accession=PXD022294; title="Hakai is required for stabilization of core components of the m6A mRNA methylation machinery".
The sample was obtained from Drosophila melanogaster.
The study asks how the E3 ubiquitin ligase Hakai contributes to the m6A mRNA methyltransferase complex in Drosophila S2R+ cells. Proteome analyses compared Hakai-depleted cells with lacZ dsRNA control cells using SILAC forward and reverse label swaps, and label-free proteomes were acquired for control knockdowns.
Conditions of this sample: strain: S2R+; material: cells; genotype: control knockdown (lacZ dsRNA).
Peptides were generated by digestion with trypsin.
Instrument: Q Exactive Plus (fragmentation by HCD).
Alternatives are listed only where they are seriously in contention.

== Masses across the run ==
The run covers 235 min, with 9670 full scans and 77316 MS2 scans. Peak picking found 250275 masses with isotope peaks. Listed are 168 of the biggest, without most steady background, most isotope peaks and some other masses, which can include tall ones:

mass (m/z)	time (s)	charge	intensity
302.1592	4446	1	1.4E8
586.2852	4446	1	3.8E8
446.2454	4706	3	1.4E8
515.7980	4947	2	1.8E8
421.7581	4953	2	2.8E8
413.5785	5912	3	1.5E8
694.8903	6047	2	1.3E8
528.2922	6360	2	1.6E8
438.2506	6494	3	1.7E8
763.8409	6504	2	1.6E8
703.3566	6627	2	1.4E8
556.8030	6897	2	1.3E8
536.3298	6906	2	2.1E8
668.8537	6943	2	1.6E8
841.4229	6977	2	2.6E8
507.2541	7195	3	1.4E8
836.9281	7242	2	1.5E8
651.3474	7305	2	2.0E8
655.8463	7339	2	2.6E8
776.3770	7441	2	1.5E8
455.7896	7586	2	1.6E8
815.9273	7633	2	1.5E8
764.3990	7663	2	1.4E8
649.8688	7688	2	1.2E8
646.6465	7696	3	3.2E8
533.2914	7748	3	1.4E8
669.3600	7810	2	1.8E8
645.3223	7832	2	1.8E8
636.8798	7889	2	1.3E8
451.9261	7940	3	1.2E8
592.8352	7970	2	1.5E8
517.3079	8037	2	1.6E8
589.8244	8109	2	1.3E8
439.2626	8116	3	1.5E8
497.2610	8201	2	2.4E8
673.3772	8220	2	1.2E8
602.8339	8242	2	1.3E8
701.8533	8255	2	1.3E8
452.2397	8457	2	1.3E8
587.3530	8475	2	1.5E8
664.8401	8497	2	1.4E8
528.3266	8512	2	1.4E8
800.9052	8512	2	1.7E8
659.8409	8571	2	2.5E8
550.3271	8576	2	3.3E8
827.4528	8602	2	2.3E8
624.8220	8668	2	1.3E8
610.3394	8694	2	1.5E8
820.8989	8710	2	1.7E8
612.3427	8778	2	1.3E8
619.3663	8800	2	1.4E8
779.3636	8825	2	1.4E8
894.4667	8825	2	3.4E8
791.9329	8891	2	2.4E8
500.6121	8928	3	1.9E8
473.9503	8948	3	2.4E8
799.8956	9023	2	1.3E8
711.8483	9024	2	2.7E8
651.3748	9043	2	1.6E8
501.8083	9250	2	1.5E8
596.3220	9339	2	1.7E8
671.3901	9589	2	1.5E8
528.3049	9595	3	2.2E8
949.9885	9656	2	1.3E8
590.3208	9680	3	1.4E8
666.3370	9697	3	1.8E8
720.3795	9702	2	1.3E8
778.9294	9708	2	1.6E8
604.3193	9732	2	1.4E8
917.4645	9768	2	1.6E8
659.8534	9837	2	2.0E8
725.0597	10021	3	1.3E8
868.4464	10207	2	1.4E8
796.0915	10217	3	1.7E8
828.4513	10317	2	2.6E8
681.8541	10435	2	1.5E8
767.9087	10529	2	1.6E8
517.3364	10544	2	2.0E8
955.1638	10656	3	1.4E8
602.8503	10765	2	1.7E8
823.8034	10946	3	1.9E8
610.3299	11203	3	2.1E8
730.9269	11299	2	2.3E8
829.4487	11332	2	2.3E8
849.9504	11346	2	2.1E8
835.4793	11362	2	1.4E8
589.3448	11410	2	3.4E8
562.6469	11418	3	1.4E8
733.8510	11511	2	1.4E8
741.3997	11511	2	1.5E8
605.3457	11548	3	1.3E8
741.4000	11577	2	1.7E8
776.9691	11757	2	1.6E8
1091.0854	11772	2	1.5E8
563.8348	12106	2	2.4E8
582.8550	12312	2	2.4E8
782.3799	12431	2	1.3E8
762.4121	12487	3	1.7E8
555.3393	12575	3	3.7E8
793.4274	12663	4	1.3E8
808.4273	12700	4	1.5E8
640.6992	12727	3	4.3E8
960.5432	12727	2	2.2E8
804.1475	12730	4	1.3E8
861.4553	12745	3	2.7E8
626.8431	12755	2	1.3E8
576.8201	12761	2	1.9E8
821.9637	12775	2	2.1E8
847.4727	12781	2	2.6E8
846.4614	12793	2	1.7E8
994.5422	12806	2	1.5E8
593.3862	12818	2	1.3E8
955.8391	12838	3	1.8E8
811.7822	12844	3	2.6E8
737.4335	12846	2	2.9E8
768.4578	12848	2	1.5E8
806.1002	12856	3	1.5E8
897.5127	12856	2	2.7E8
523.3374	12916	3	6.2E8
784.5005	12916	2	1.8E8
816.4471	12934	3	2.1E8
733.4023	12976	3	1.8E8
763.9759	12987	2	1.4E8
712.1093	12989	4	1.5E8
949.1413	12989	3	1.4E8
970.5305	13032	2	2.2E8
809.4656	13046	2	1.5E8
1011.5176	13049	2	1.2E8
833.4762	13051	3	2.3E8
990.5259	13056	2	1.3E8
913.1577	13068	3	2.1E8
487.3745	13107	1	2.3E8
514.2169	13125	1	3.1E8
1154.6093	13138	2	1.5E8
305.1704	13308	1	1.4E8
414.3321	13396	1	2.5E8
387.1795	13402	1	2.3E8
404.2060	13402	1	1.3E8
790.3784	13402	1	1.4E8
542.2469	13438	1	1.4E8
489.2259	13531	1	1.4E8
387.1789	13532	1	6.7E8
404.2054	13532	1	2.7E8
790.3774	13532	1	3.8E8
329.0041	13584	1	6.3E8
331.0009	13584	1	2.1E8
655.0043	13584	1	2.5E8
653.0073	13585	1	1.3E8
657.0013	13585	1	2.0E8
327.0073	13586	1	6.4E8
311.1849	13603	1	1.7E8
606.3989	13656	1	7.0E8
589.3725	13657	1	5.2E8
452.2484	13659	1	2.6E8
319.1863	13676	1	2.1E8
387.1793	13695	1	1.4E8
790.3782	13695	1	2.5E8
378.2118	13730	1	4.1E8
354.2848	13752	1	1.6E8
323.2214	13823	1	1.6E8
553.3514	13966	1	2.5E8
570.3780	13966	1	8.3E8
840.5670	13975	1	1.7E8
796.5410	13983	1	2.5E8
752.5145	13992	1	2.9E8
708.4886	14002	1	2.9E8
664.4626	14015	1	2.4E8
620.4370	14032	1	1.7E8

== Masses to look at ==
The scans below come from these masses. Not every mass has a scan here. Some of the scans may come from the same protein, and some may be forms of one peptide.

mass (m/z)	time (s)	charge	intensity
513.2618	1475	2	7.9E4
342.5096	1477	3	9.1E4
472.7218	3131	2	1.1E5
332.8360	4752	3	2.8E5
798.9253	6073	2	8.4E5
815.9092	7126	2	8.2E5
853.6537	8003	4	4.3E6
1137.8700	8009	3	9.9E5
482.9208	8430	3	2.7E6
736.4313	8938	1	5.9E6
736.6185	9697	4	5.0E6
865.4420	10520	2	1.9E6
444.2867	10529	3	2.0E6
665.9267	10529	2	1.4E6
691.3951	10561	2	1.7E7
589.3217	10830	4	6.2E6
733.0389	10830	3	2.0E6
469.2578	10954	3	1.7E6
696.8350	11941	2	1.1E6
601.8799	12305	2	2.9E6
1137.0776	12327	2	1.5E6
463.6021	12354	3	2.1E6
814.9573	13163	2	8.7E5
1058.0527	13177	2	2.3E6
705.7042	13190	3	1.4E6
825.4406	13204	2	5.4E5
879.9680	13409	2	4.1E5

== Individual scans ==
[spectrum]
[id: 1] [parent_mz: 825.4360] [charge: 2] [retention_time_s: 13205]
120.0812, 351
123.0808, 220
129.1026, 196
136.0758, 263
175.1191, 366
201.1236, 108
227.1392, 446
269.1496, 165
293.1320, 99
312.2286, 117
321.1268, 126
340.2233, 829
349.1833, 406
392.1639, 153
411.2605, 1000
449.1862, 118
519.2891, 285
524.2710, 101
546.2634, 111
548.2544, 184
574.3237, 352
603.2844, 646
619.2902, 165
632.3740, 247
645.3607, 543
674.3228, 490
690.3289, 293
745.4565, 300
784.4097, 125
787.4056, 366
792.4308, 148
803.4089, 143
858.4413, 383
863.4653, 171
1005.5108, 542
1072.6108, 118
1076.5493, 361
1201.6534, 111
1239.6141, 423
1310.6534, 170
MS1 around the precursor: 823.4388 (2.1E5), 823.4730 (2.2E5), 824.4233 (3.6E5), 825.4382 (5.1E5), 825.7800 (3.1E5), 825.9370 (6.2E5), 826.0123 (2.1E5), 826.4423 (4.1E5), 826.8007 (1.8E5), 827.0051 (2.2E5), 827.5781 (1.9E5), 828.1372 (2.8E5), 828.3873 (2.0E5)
Candidate: [Acetyl]-ALLAYAFALAGNQER (probable, 90%)
Source protein: Alpha-2-macroglobulin (A2M, Q7SIH1, Bos taurus), a common contaminant
Explained peaks:
| m/z | ion |
|---|---|
| 175.1191 | y1 |
| 546.2634 | y4 |
| 603.2844 | y5 |
| 674.3228 | y6 |
| 787.4056 | y7 |
| 858.4413 | y8 |
| 1005.5108 | y9 |
| 1076.5493 | y10 |
| 1239.6141 | y11 |
| 1310.6534 | y12 |
| 227.1392 | b2 |
| 340.2233 | b3 |
| 411.2605 | b4 |
| 574.3237 | b5 |
| 645.3607 | b6 |
| 792.4308 | b7 |
| 863.4653 | b8 |
| 312.2286 | a3 |
| 120.0812 | imm. F |
| 136.0758 | imm. Y |

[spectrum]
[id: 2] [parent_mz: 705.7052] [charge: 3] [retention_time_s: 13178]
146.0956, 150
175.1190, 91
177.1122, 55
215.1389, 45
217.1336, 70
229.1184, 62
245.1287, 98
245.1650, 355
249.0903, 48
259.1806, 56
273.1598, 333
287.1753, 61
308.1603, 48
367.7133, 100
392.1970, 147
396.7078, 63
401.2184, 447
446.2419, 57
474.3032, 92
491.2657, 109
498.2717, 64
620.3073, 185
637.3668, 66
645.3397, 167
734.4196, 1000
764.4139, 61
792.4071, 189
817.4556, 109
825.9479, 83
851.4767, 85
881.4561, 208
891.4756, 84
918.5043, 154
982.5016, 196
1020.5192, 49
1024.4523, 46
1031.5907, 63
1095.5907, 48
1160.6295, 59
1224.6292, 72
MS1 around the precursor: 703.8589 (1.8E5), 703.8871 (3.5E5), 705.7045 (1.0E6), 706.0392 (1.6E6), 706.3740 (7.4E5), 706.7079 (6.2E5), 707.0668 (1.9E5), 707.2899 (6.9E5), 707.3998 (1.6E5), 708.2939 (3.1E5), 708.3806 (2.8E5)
Candidate: [Delta:H(2)C(2)]-VFQPFFVELTM[Oxidation]PYSVIR (probable, 90%)
Source protein: Alpha-2-macroglobulin (A2M, Q7SIH1, Bos taurus), a common contaminant
Explained peaks:
| m/z | ion |
|---|---|
| 175.1190 | y1 |
| 474.3032 | y4 |
| 637.3668 | y5 |
| 734.4196 | y6 |
| 367.7133 | y6^2+ |
| 881.4561 | y7 |
| 982.5016 | y8 |
| 1095.5907 | y9 |
| 1224.6292 | y10 |
| 273.1598 | b2 |
| 401.2184 | b3 |
| 498.2717 | b4 |
| 645.3397 | b5 |
| 792.4071 | b6 |
| 891.4756 | b7 |
| 1020.5192 | b8 |
| 817.4556 | y7-64 |
| 918.5043 | y8-64 |
| 1031.5907 | y9-64 |
| 1160.6295 | y10-64 |
| 245.1650 | a2 |
| 764.4139 | a6 |
| 215.1389 | internal-LT |
| 217.1336 | internal-PF-28 |
| 229.1184 | internal-VE |
| 245.1287 | internal-PF |
| 249.0903 | internal-TM[Oxidation] |
| 392.1970 | internal-PFF |
| 491.2657 | internal-PFFV |
| 620.3073 | internal-PFFVE |

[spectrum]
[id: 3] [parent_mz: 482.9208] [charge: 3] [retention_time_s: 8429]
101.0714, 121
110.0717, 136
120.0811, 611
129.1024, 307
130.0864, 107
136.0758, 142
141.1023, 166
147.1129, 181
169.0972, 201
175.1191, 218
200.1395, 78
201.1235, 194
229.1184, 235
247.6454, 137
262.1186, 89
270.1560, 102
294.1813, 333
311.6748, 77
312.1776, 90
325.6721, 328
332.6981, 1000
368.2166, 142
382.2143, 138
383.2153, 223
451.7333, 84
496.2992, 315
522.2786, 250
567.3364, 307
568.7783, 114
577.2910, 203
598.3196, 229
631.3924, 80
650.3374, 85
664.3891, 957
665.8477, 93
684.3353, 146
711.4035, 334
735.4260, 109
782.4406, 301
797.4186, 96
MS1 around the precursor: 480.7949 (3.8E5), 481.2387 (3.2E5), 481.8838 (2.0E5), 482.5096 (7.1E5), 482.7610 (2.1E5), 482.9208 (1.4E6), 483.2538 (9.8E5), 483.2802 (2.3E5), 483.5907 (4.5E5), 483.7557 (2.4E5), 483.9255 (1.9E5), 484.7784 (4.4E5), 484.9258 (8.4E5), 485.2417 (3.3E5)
Candidate: DRLHQLFQDFK (secure, 99%)
Source protein: LD43819p (Dmel\CG1416, Q9V9Q4)
Explained peaks:
| m/z | ion |
|---|---|
| 147.1129 | y1 |
| 294.1813 | y2 |
| 684.3353 | y5 |
| 797.4186 | y6 |
| 522.2786 | b4 |
| 650.3374 | b5 |
| 325.6721 | b5^2+ |
| 382.2143 | b6^2+ |
| 577.2910 | b9^2+ |
| 129.1024 | y1-18 |
| 130.0864 | y1-17 |
| 568.7783 | b9-17^2+ |
| 101.0714 | imm. Q |
| 110.0717 | imm. H |
| 120.0811 | imm. F |

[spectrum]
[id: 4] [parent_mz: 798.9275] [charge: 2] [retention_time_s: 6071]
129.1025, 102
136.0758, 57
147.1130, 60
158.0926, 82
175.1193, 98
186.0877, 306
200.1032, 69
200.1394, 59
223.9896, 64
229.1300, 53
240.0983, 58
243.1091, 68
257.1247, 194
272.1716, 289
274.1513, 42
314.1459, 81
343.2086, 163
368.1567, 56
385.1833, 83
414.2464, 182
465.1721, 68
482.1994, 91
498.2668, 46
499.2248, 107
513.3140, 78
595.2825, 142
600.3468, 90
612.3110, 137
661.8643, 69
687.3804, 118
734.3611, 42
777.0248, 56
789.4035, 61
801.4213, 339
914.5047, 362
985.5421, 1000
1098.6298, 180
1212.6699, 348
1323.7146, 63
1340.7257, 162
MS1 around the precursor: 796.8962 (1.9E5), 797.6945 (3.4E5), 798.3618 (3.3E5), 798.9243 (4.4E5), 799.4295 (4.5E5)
Candidate: NAAQNIALNSSVAAPR (secure, 99%)
Source protein: LD43819p (Dmel\CG1416, Q9V9Q4)
Explained peaks:
| m/z | ion |
|---|---|
| 175.1193 | y1 |
| 272.1716 | y2 |
| 343.2086 | y3 |
| 414.2464 | y4 |
| 513.3140 | y5 |
| 600.3468 | y6 |
| 687.3804 | y7 |
| 801.4213 | y8 |
| 914.5047 | y9 |
| 985.5421 | y10 |
| 1098.6298 | y11 |
| 1212.6699 | y12 |
| 1340.7257 | y13 |
| 186.0877 | b2 |
| 257.1247 | b3 |
| 385.1833 | b4 |
| 499.2248 | b5 |
| 612.3110 | b6 |
| 661.8643 | y13-18^2+ |
| 240.0983 | b3-17 |
| 368.1567 | b4-17 |
| 482.1994 | b5-17 |
| 595.2825 | b6-17 |
| 158.0926 | a2 |
| 229.1300 | a3 |
| 200.1032 | internal-AQ |
| 243.1091 | internal-QN |
| 314.1459 | internal-AQN |

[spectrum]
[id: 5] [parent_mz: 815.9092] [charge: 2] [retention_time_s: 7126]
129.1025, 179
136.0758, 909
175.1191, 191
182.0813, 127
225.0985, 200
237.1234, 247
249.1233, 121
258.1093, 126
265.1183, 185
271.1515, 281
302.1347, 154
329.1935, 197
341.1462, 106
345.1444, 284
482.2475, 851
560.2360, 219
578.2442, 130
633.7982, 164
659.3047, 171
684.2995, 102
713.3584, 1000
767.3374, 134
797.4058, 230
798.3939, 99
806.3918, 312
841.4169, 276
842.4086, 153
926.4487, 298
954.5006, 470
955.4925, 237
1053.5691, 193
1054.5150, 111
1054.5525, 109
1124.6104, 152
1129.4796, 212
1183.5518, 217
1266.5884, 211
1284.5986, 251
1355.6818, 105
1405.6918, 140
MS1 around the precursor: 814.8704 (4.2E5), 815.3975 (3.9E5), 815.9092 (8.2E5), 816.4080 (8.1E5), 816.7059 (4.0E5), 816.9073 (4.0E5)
Candidate: no reliable match

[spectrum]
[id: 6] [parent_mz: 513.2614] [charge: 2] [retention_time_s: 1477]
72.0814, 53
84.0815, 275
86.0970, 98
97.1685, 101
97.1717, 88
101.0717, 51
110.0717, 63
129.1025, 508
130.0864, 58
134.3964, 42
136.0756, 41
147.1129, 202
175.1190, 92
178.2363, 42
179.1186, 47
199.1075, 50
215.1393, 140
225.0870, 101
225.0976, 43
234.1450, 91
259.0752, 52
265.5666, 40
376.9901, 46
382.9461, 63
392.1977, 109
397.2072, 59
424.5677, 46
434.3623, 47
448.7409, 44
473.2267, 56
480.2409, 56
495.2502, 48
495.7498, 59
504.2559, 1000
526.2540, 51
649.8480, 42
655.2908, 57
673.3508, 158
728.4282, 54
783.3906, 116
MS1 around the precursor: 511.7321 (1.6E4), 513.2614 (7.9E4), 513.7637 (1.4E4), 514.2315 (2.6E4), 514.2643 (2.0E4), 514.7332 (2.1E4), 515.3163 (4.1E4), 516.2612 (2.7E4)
Candidate: ELKEEYSK (secure, 99%)
Source protein: LD43819p (Dmel\CG1416, Q9V9Q4)
Explained peaks:
| m/z | ion |
|---|---|
| 147.1129 | y1 |
| 234.1450 | y2 |
| 397.2072 | y3 |
| 526.2540 | y4 |
| 655.2908 | y5 |
| 783.3906 | y6 |
| 392.1977 | y6^2+ |
| 448.7409 | y7^2+ |
| 129.1025 | y1-18 |
| 130.0864 | y1-17 |
| 215.1393 | a2 |
| 504.2559 | parent-18^2+ |
| 84.0815 | imm. K-17 |
| 86.0970 | imm. L/I |
| 136.0756 | imm. Y |

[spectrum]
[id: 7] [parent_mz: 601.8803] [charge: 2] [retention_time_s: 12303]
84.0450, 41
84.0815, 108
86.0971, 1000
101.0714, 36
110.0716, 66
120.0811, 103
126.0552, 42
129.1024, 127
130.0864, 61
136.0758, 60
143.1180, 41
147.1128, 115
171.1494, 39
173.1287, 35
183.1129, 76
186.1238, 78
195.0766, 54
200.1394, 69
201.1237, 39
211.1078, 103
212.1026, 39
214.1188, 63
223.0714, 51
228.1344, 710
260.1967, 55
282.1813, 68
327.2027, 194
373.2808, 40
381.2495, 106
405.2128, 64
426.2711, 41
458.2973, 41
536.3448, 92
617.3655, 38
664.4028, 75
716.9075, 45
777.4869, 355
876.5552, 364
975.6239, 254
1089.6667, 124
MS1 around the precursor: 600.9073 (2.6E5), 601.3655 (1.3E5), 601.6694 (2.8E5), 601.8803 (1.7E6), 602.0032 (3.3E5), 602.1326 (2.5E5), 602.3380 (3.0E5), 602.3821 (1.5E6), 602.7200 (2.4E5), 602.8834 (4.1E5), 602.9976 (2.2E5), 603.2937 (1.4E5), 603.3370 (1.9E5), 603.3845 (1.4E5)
Candidate: INVVLQYLLK (secure, 99%)
Source protein: LD21442p (scaf6, Q59E33)
Explained peaks:
| m/z | ion |
|---|---|
| 147.1128 | y1 |
| 260.1967 | y2 |
| 373.2808 | y3 |
| 536.3448 | y4 |
| 664.4028 | y5 |
| 777.4869 | y6 |
| 876.5552 | y7 |
| 975.6239 | y8 |
| 1089.6667 | y9 |
| 228.1344 | b2 |
| 327.2027 | b3 |
| 426.2711 | b4 |
| 129.1024 | y1-18 |
| 130.0864 | y1-17 |
| 211.1078 | b2-17 |
| 200.1394 | a2 |
| 186.1238 | internal-NV-28 |
| 214.1188 | internal-NV |
| 405.2128 | internal-LQY |
| 84.0450 | imm. Q-17 |
| 84.0815 | imm. K-17 |
| 86.0971 | imm. L/I |
| 101.0714 | imm. Q |
| 136.0758 | imm. Y |

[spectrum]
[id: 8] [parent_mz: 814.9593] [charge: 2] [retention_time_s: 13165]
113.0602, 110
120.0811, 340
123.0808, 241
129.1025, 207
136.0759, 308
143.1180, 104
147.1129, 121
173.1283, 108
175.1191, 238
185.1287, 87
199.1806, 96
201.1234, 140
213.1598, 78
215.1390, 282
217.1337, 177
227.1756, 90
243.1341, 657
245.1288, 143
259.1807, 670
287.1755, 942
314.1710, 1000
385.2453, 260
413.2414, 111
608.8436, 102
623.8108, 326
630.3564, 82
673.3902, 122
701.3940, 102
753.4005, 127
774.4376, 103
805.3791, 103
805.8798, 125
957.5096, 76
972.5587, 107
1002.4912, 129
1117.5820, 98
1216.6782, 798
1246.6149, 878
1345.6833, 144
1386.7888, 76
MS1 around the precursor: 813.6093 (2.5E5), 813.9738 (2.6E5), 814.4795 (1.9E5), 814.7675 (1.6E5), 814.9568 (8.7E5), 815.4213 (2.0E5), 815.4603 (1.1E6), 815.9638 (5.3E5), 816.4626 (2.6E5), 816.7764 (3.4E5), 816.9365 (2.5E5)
Candidate: LEAVPFFFTLIFGK (probable, 90%)
Source protein: EG:22E5.5 protein (EG:22E5.5, Q7K7B5)
Explained peaks:
| m/z | ion |
|---|---|
| 147.1129 | y1 |
| 972.5587 | y8 |
| 1216.6782 | y10 |
| 608.8436 | y10^2+ |
| 1386.7888 | y12 |
| 243.1341 | b2 |
| 314.1710 | b3 |
| 413.2414 | b4 |
| 129.1025 | y1-18 |
| 215.1390 | a2 |
| 385.2453 | a4 |
| 753.4005 | internal-PFFFTL |
| 120.0811 | imm. F |

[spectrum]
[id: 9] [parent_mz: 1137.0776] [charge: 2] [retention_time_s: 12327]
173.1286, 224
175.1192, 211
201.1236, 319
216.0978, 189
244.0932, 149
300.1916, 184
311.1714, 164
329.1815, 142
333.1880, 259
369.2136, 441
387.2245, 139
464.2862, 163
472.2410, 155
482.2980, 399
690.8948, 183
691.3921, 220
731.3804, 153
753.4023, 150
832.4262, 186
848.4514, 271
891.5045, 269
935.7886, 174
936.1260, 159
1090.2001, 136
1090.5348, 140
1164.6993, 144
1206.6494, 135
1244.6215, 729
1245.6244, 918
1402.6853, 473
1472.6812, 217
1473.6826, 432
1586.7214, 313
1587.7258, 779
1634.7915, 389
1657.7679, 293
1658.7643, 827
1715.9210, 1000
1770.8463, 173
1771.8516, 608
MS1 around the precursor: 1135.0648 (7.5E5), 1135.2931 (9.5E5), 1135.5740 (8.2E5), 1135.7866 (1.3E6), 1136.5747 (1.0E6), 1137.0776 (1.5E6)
Candidate: SIVSILANC[Nethylmaleimide]PSEVTNANVSAR via the M+3 peak (probable, 95%)
Source protein: Centaurin-gamma-1A (CenG1A, Q9NGC3)
Explained peaks:
| m/z | ion |
|---|---|
| 175.1192 | y1 |
| 333.1880 | y3 |
| 731.3804 | y7 |
| 832.4262 | y8 |
| 1244.6215 | y12 |
| 1472.6812 | y13 |
| 1586.7214 | y14 |
| 1657.7679 | y15 |
| 1770.8463 | y16 |
| 201.1236 | b2 |
| 300.1916 | b3 |
| 387.2245 | b4 |
| 369.2136 | b4-18 |
| 482.2980 | b5-18 |
| 173.1286 | a2 |
| 1245.6244 | y12 M+1 |
| 1473.6826 | y13 M+1 |
| 1587.7258 | y14 M+1 |
| 1658.7643 | y15 M+1 |
| 1771.8516 | y16 M+1 |

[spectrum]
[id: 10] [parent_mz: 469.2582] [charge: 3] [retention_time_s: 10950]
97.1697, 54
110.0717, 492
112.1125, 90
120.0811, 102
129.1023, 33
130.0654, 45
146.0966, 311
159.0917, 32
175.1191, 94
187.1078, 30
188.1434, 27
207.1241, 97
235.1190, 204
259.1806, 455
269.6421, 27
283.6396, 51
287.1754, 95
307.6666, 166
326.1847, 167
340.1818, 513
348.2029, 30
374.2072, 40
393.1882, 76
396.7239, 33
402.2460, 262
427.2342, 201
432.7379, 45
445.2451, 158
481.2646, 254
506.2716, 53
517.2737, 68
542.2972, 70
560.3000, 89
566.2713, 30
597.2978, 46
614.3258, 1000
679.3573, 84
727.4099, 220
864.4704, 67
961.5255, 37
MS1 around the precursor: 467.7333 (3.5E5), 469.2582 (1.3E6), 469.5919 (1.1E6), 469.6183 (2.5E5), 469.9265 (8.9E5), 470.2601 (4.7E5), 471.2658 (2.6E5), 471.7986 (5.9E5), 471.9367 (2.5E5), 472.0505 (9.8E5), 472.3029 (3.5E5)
Candidate: MSLLGKPLNYNR (probable, 85%)
Source protein: KCNQ potassium channel, isoform F (KCNQ, A1Z856)
Explained peaks:
| m/z | ion |
|---|---|
| 175.1191 | y1 |
| 566.2713 | y4 |
| 283.6396 | y4^2+ |
| 679.3573 | y5 |
| 340.1818 | y5^2+ |
| 961.5255 | y8 |
| 481.2646 | y8^2+ |
| 445.2451 | b4 |
| 727.4099 | b7 |
| 427.2342 | b4-18 |

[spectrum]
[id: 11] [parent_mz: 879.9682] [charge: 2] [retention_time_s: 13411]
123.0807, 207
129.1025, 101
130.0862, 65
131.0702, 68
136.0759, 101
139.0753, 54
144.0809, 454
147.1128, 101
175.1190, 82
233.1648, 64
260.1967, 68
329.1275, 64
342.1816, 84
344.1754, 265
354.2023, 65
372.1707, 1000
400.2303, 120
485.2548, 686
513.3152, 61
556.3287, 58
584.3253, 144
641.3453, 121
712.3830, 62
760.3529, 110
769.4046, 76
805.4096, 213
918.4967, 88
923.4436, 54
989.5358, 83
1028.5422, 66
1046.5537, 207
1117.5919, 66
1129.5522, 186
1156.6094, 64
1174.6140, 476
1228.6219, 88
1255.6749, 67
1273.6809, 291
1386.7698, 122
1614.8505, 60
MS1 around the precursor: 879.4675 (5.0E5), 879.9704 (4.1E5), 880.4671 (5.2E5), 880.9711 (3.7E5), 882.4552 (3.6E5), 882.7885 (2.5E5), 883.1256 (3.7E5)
Candidate: no peptide assigned

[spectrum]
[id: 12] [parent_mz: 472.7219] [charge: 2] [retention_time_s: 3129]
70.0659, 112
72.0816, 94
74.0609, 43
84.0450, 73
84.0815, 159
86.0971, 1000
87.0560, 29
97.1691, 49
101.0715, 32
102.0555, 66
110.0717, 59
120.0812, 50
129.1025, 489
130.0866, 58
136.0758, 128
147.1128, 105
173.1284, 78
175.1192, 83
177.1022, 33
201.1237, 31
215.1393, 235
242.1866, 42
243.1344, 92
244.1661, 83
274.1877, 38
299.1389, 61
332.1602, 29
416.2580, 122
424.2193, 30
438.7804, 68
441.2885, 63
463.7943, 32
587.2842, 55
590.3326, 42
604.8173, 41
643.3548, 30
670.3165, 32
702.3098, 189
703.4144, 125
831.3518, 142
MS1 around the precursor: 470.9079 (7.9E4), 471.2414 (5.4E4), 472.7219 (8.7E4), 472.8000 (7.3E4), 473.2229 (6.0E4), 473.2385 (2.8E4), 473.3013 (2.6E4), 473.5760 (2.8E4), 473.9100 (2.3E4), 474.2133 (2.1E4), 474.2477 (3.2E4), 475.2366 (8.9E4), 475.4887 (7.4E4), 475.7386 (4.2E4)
Candidate: LEDYNYK (secure, 99%)
Source protein: LD21442p (scaf6, Q59E33)
Explained peaks:
| m/z | ion |
|---|---|
| 147.1128 | y1 |
| 424.2193 | y3 |
| 587.2842 | y4 |
| 702.3098 | y5 |
| 831.3518 | y6 |
| 243.1344 | b2 |
| 129.1025 | y1-18 |
| 130.0866 | y1-17 |
| 215.1393 | a2 |
| 84.0450 | imm. E-18 |
| 84.0815 | imm. K-17 |
| 86.0971 | imm. L/I |
| 87.0560 | imm. N |
| 102.0555 | imm. E |
| 136.0758 | imm. Y |

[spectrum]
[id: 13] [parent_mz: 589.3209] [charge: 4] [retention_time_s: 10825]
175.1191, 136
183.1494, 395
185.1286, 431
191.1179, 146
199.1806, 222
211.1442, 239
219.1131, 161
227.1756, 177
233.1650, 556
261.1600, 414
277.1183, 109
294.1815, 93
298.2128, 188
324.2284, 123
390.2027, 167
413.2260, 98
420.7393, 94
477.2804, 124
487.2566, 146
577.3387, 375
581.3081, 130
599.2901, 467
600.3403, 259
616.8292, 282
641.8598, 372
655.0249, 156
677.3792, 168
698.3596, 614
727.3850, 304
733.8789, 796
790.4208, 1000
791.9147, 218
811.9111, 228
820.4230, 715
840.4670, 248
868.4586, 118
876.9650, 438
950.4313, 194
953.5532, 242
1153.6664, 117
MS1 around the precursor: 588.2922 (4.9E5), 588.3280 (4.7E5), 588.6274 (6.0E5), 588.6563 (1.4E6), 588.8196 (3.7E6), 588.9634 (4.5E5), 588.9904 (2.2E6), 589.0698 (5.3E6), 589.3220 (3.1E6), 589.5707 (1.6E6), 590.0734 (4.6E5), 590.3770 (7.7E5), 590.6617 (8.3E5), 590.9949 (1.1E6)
Candidate: unknown

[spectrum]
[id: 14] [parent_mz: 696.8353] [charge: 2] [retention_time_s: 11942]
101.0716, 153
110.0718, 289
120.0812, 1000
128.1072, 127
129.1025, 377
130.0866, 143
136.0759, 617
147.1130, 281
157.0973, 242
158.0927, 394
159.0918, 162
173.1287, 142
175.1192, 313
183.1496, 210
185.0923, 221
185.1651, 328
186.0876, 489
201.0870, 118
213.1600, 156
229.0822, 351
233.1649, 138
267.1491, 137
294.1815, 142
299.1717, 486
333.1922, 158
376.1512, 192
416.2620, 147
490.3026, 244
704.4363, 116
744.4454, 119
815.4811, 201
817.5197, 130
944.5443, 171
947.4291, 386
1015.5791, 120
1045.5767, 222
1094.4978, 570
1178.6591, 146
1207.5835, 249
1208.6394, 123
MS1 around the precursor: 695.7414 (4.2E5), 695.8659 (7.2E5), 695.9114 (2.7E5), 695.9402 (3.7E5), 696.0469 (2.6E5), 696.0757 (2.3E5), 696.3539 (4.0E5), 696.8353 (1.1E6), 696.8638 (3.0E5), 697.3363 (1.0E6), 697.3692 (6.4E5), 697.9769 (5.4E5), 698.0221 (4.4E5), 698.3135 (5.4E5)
Candidate: NALFC[Nethylmaleimide]LDSAWK (secure, 99%)
Source protein: Alpha-2-macroglobulin (A2M, Q7SIH1, Bos taurus), a common contaminant
Explained peaks:
| m/z | ion |
|---|---|
| 147.1130 | y1 |
| 333.1922 | y2 |
| 947.4291 | y7 |
| 1094.4978 | y8 |
| 1207.5835 | y9 |
| 186.0876 | b2 |
| 299.1717 | b3 |
| 129.1025 | y1-18 |
| 130.0866 | y1-17 |
| 158.0927 | a2 |
| 120.0812 | imm. F |
| 159.0918 | imm. W |
Probably mixed in: SPYC[Nethylmaleimide]ILTPVFK (2+), giving b2 185.0923, y2 294.1815, y4 490.3026, y6 704.4363, y7 817.5197, y8 1045.5767, y9 1208.6394

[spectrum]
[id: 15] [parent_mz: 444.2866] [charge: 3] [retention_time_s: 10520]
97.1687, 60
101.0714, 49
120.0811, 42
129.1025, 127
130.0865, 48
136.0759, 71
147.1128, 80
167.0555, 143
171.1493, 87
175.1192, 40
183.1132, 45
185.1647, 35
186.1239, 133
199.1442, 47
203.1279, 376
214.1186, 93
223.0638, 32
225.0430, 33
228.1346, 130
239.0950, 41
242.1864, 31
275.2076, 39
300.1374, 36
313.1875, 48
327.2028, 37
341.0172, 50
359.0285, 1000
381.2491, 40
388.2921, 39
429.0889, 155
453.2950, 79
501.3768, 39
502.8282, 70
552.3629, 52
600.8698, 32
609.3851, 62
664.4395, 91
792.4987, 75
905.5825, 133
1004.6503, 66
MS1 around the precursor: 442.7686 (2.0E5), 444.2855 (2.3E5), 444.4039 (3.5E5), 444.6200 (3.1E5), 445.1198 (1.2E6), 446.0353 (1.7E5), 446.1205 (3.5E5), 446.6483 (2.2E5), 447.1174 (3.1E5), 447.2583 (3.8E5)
Compared with scan 7, this peptide measures about 128.09 Da heavier. Shared peaks include that scan's b2, b3 and y1. Moved by the same mass: that scan's y2 to 388.2921 (y3 here), y3 to 501.3768 (y4 here), y4 to 664.4395 (y5 here), y5 to 792.4987 (y6 here), y6 to 905.5825 (y7 here).
Candidate: INVVLQYLLKK (secure, 99%)
Source protein: LD21442p (scaf6, Q59E33)
Explained peaks:
| m/z | ion |
|---|---|
| 147.1128 | y1 |
| 275.2076 | y2 |
| 388.2921 | y3 |
| 501.3768 | y4 |
| 664.4395 | y5 |
| 792.4987 | y6 |
| 905.5825 | y7 |
| 453.2950 | y7^2+ |
| 1004.6503 | y8 |
| 502.8282 | y8^2+ |
| 552.3629 | y9^2+ |
| 609.3851 | y10^2+ |
| 228.1346 | b2 |
| 327.2028 | b3 |
| 129.1025 | y1-18 |
| 130.0865 | y1-17 |
| 600.8698 | y10-17^2+ |
| 313.1875 | internal-NVV |
| 101.0714 | imm. Q |
| 136.0759 | imm. Y |

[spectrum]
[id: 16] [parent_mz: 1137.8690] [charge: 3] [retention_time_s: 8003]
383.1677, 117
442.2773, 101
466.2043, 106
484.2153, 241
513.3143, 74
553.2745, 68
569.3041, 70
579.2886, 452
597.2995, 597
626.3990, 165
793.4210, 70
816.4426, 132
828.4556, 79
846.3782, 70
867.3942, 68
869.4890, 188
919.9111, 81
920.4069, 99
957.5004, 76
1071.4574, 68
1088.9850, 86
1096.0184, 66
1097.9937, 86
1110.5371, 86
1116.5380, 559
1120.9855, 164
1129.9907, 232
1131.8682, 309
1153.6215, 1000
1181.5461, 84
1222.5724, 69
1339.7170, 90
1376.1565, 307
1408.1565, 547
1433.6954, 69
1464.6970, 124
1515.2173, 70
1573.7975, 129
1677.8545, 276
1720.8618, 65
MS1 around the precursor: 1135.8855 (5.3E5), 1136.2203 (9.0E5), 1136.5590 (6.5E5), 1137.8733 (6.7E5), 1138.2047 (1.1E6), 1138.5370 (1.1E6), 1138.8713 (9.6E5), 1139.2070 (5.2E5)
Candidate: SGTHTLPVEQGDM[Oxidation]QGHFSM[Oxidation]SVPVESDIAPVAR (probable, 90%)
Source protein: Alpha-2-macroglobulin (A2M, Q7SIH1, Bos taurus), a common contaminant
Explained peaks:
| m/z | ion |
|---|---|
| 442.2773 | y4 |
| 513.3143 | y5 |
| 626.3990 | y6 |
| 828.4556 | y8 |
| 957.5004 | y9 |
| 1153.6215 | y11 |
| 1339.7170 | y13 |
| 1573.7975 | y15 |
| 1720.8618 | y16 |
| 1181.5461 | y22^2+ |
| 1408.1565 | y26^2+ |
| 1464.6970 | y27^2+ |
| 1515.2173 | y28^2+ |
| 383.1677 | b4 |
| 484.2153 | b5 |
| 597.2995 | b6 |
| 793.4210 | b8 |
| 1222.5724 | b12 |
| 846.3782 | b16^2+ |
| 919.9111 | b17^2+ |
| 1129.9907 | b21^2+ |
| 1376.1565 | y26-64^2+ |
| 466.2043 | b5-18 |
| 579.2886 | b6-18 |
| 1071.4574 | b20-18^2+ |
| 1120.9855 | b21-18^2+ |
| 569.3041 | a6 |
| 1116.5380 | parent-64^3+ |
| 1131.8682 | parent-18^3+ |
| 920.4069 | b17^2+ M+1 |

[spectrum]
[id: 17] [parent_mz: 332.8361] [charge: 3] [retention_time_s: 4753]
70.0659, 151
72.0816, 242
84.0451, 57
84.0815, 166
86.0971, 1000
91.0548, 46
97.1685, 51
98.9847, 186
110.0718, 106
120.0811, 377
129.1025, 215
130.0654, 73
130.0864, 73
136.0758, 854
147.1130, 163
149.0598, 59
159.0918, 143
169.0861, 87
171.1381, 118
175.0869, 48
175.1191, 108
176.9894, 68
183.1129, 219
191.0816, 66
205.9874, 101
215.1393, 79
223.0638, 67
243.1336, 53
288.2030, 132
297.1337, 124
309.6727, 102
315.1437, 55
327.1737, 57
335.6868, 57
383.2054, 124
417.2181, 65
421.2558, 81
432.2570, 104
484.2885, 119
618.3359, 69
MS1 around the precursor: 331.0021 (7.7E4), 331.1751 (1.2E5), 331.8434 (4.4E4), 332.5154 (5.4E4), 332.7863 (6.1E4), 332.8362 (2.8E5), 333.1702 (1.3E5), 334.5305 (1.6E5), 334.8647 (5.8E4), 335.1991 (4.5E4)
Candidate: YYWHSIK (secure, 99%)
Source protein: LD43819p (Dmel\CG1416, Q9V9Q4)
Explained peaks:
| m/z | ion |
|---|---|
| 147.1130 | y1 |
| 484.2885 | y4 |
| 335.6868 | y5^2+ |
| 417.2181 | y6^2+ |
| 129.1025 | y1-18 |
| 130.0864 | y1-17 |
| 327.1737 | y5-17^2+ |
| 84.0815 | imm. K-17 |
| 86.0971 | imm. L/I |
| 110.0718 | imm. H |
| 136.0758 | imm. Y |
| 159.0918 | imm. W |

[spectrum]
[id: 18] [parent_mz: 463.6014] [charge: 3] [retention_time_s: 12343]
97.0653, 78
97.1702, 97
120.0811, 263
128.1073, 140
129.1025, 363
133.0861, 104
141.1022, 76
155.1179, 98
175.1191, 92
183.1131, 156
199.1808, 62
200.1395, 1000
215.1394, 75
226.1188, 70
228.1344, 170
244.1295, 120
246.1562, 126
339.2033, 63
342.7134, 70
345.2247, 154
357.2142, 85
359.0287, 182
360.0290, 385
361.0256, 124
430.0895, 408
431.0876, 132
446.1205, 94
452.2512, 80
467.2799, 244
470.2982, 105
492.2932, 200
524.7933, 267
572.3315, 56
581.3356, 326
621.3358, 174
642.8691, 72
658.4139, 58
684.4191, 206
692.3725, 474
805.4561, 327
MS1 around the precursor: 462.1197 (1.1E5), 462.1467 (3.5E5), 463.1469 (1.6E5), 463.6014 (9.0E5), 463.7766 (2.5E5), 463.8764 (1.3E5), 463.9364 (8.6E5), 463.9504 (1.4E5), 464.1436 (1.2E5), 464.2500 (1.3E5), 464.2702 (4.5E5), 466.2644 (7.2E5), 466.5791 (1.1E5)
Candidate: NIIDKLAEFVAR (secure, 99%)
Source protein: LD21442p (scaf6, Q59E33)
Explained peaks:
| m/z | ion |
|---|---|
| 175.1191 | y1 |
| 246.1562 | y2 |
| 345.2247 | y3 |
| 492.2932 | y4 |
| 621.3358 | y5 |
| 692.3725 | y6 |
| 805.4561 | y7 |
| 467.2799 | y8^2+ |
| 524.7933 | y9^2+ |
| 581.3356 | y10^2+ |
| 228.1344 | b2 |
| 200.1395 | a2 |
| 244.1295 | internal-DK |
| 357.2142 | internal-IDK |
| 470.2982 | internal-IIDK |
| 120.0811 | imm. F |

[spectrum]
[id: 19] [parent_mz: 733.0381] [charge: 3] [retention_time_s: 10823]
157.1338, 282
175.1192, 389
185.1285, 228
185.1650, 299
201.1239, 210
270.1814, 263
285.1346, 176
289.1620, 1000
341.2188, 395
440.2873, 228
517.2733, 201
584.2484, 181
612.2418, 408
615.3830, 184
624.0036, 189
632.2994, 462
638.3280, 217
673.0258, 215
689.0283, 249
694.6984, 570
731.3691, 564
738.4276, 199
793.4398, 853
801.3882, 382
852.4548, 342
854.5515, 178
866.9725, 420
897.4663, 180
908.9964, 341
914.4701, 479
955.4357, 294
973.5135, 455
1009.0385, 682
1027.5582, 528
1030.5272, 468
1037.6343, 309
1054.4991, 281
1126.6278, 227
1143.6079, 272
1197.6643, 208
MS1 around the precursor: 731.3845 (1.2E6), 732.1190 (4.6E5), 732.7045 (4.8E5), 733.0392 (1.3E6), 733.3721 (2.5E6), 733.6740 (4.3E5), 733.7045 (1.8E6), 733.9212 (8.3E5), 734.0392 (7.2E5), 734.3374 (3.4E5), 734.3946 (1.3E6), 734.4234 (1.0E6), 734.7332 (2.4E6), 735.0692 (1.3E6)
Candidate: DPDHFPFVVLGNKVDLDNR (secure, 99%)
Source protein: Ras-related protein Rab7 (Rab7, O76742)
Explained peaks:
| m/z | ion |
|---|---|
| 175.1192 | y1 |
| 289.1620 | y2 |
| 517.2733 | y4 |
| 632.2994 | y5 |
| 731.3691 | y6 |
| 973.5135 | y8 |
| 1030.5272 | y9 |
| 1143.6079 | y10 |
| 793.4398 | y14^2+ |
| 866.9725 | y15^2+ |
| 624.0036 | y16^3+ |
| 694.6984 | y18^3+ |
| 612.2418 | b5 |
| 955.4357 | b8 |
| 1054.4991 | b9 |
| 897.4663 | b16^2+ |
| 584.2484 | a5 |
| 270.1814 | internal-VLG |
| 285.1346 | internal-HF |

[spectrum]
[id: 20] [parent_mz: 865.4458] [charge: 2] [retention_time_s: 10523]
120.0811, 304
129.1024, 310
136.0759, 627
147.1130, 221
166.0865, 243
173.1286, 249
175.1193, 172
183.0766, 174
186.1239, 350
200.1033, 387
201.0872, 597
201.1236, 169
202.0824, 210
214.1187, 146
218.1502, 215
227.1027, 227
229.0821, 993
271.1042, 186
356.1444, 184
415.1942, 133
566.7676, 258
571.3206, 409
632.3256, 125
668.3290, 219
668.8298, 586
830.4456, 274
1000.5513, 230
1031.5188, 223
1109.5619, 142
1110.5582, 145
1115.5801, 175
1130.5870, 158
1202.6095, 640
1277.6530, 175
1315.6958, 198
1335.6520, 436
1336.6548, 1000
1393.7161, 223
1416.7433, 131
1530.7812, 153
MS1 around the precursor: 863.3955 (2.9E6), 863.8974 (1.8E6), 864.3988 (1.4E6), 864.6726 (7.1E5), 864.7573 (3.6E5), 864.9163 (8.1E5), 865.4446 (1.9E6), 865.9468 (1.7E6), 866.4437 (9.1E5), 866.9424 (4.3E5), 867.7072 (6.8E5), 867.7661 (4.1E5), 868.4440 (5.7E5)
Candidate: AQNTLSDGIGC[Nethylmaleimide]LTLAK (secure, 99%)
Source protein: Centaurin-gamma-1A (CenG1A, Q9NGC3)
Explained peaks:
| m/z | ion |
|---|---|
| 147.1130 | y1 |
| 218.1502 | y2 |
| 830.4456 | y7 |
| 1000.5513 | y9 |
| 1115.5801 | y10 |
| 1202.6095 | y11 |
| 1315.6958 | y12 |
| 1416.7433 | y13 |
| 1530.7812 | y14 |
| 200.1033 | b2 |
| 415.1942 | b4 |
| 129.1024 | y1-18 |
| 201.1236 | y2-17 |
| 183.0766 | b2-17 |

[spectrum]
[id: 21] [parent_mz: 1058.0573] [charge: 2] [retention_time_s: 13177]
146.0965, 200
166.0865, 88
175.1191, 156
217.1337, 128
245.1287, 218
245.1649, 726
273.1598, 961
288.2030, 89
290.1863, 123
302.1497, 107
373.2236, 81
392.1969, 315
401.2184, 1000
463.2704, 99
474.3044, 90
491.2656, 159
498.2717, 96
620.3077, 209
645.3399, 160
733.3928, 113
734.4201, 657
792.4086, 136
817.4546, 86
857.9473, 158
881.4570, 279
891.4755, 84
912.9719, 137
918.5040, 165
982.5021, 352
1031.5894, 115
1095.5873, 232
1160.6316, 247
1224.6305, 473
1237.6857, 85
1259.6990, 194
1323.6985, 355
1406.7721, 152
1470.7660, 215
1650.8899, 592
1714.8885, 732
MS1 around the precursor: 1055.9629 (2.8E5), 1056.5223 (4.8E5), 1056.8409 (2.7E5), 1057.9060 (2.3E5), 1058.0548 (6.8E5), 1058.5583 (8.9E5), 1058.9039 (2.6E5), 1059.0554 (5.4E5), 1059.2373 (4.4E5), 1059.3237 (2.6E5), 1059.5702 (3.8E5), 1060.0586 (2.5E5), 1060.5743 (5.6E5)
Same neutral mass as scan 2, in a different charge state and at about the same time. Shared peaks include scan 2's b7, y1, y4, y6, y7, y8, y9 and y10.
Candidate: [Delta:H(2)C(2)]-VFQPFFVELTM[Oxidation]PYSVIR (probable, 90%)
Source protein: Alpha-2-macroglobulin (A2M, Q7SIH1, Bos taurus), a common contaminant
Explained peaks:
| m/z | ion |
|---|---|
| 175.1191 | y1 |
| 288.2030 | y2 |
| 474.3044 | y4 |
| 734.4201 | y6 |
| 881.4570 | y7 |
| 982.5021 | y8 |
| 1095.5873 | y9 |
| 1224.6305 | y10 |
| 1323.6985 | y11 |
| 1470.7660 | y12 |
| 1714.8885 | y14 |
| 857.9473 | y14^2+ |
| 273.1598 | b2 |
| 401.2184 | b3 |
| 498.2717 | b4 |
| 645.3399 | b5 |
| 792.4086 | b6 |
| 891.4755 | b7 |
| 817.4546 | y7-64 |
| 918.5040 | y8-64 |
| 1031.5894 | y9-64 |
| 1160.6316 | y10-64 |
| 1259.6990 | y11-64 |
| 1406.7721 | y12-64 |
| 1650.8899 | y14-64 |
| 912.9719 | y15-18^2+ |
| 245.1649 | a2 |
| 373.2236 | a3 |
| 217.1337 | internal-PF-28 |
| 245.1287 | internal-PF |
| 392.1969 | internal-PFF |
| 491.2656 | internal-PFFV |
| 620.3077 | internal-PFFVE |
| 733.3928 | internal-PFFVEL |

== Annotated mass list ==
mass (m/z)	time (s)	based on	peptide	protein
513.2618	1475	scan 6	ELKEEYSK	LD43819p (Q9V9Q4)
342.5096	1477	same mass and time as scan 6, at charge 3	ELKEEYSK	LD43819p (Q9V9Q4)
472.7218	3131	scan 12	LEDYNYK	scaf6
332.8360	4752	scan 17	YYWHSIK	LD43819p (Q9V9Q4)
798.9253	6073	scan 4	NAAQNIALNSSVAAPR	LD43819p (Q9V9Q4)
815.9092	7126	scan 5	not assigned	-
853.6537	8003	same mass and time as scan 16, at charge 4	SGTHTLPVEQGDM[Oxidation]QGHFSM[Oxidation]SVPVESDIAPVAR	A2M of Bos taurus, a contaminant
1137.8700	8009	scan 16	SGTHTLPVEQGDM[Oxidation]QGHFSM[Oxidation]SVPVESDIAPVAR	A2M of Bos taurus, a contaminant
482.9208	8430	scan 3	DRLHQLFQDFK	LD43819p (Q9V9Q4)
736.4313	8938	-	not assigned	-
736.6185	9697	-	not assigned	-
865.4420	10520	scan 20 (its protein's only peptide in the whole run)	AQNTLSDGIGC[Nethylmaleimide]LTLAK	CenG1A (rests on one peptide)
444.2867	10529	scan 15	INVVLQYLLKK	scaf6
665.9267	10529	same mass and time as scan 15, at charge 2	INVVLQYLLKK	scaf6
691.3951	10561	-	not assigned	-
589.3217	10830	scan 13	not assigned	-
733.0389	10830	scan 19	DPDHFPFVVLGNKVDLDNR	Rab7
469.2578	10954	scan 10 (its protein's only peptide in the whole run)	MSLLGKPLNYNR	KCNQ (rests on one peptide)
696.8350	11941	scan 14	NALFC[Nethylmaleimide]LDSAWK	A2M of Bos taurus, a contaminant
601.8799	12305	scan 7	INVVLQYLLK	scaf6
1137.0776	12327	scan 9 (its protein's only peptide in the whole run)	SIVSILANC[Nethylmaleimide]PSEVTNANVSAR via the M+3 peak	CenG1A (rests on one peptide)
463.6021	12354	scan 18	NIIDKLAEFVAR	scaf6
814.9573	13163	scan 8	LEAVPFFFTLIFGK	EG:22E5.5
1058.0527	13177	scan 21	[Delta:H(2)C(2)]-VFQPFFVELTM[Oxidation]PYSVIR	A2M of Bos taurus, a contaminant
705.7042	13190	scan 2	[Delta:H(2)C(2)]-VFQPFFVELTM[Oxidation]PYSVIR	A2M of Bos taurus, a contaminant
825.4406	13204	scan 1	[Acetyl]-ALLAYAFALAGNQER	A2M of Bos taurus, a contaminant
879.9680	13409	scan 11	not assigned	-

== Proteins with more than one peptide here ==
- Scans 1, 2, 14, 16 and 21: 4 peptides of Alpha-2-macroglobulin (A2M, Q7SIH1, Bos taurus), a common contaminant. These scans cover residues 508-539, 790-806, 1160-1170 and 1185-1199 of its 1510 residues.
- Scans 3, 4, 6 and 17: 4 peptides of LD43819p (Dmel\CG1416, Q9V9Q4). These scans cover residues 38-48, 157-164, 192-207 and 335-341 of its 354 residues.
- Scans 7, 12, 15 and 18: 4 peptides of LD21442p (scaf6, Q59E33). These scans cover residues 13-24, 249-259 and 666-672 of its 960 residues.
- Scans 9 and 20: 2 peptides of Centaurin-gamma-1A (CenG1A, Q9NGC3). These scans cover residues 540-555 and 845-865 of its 995 residues.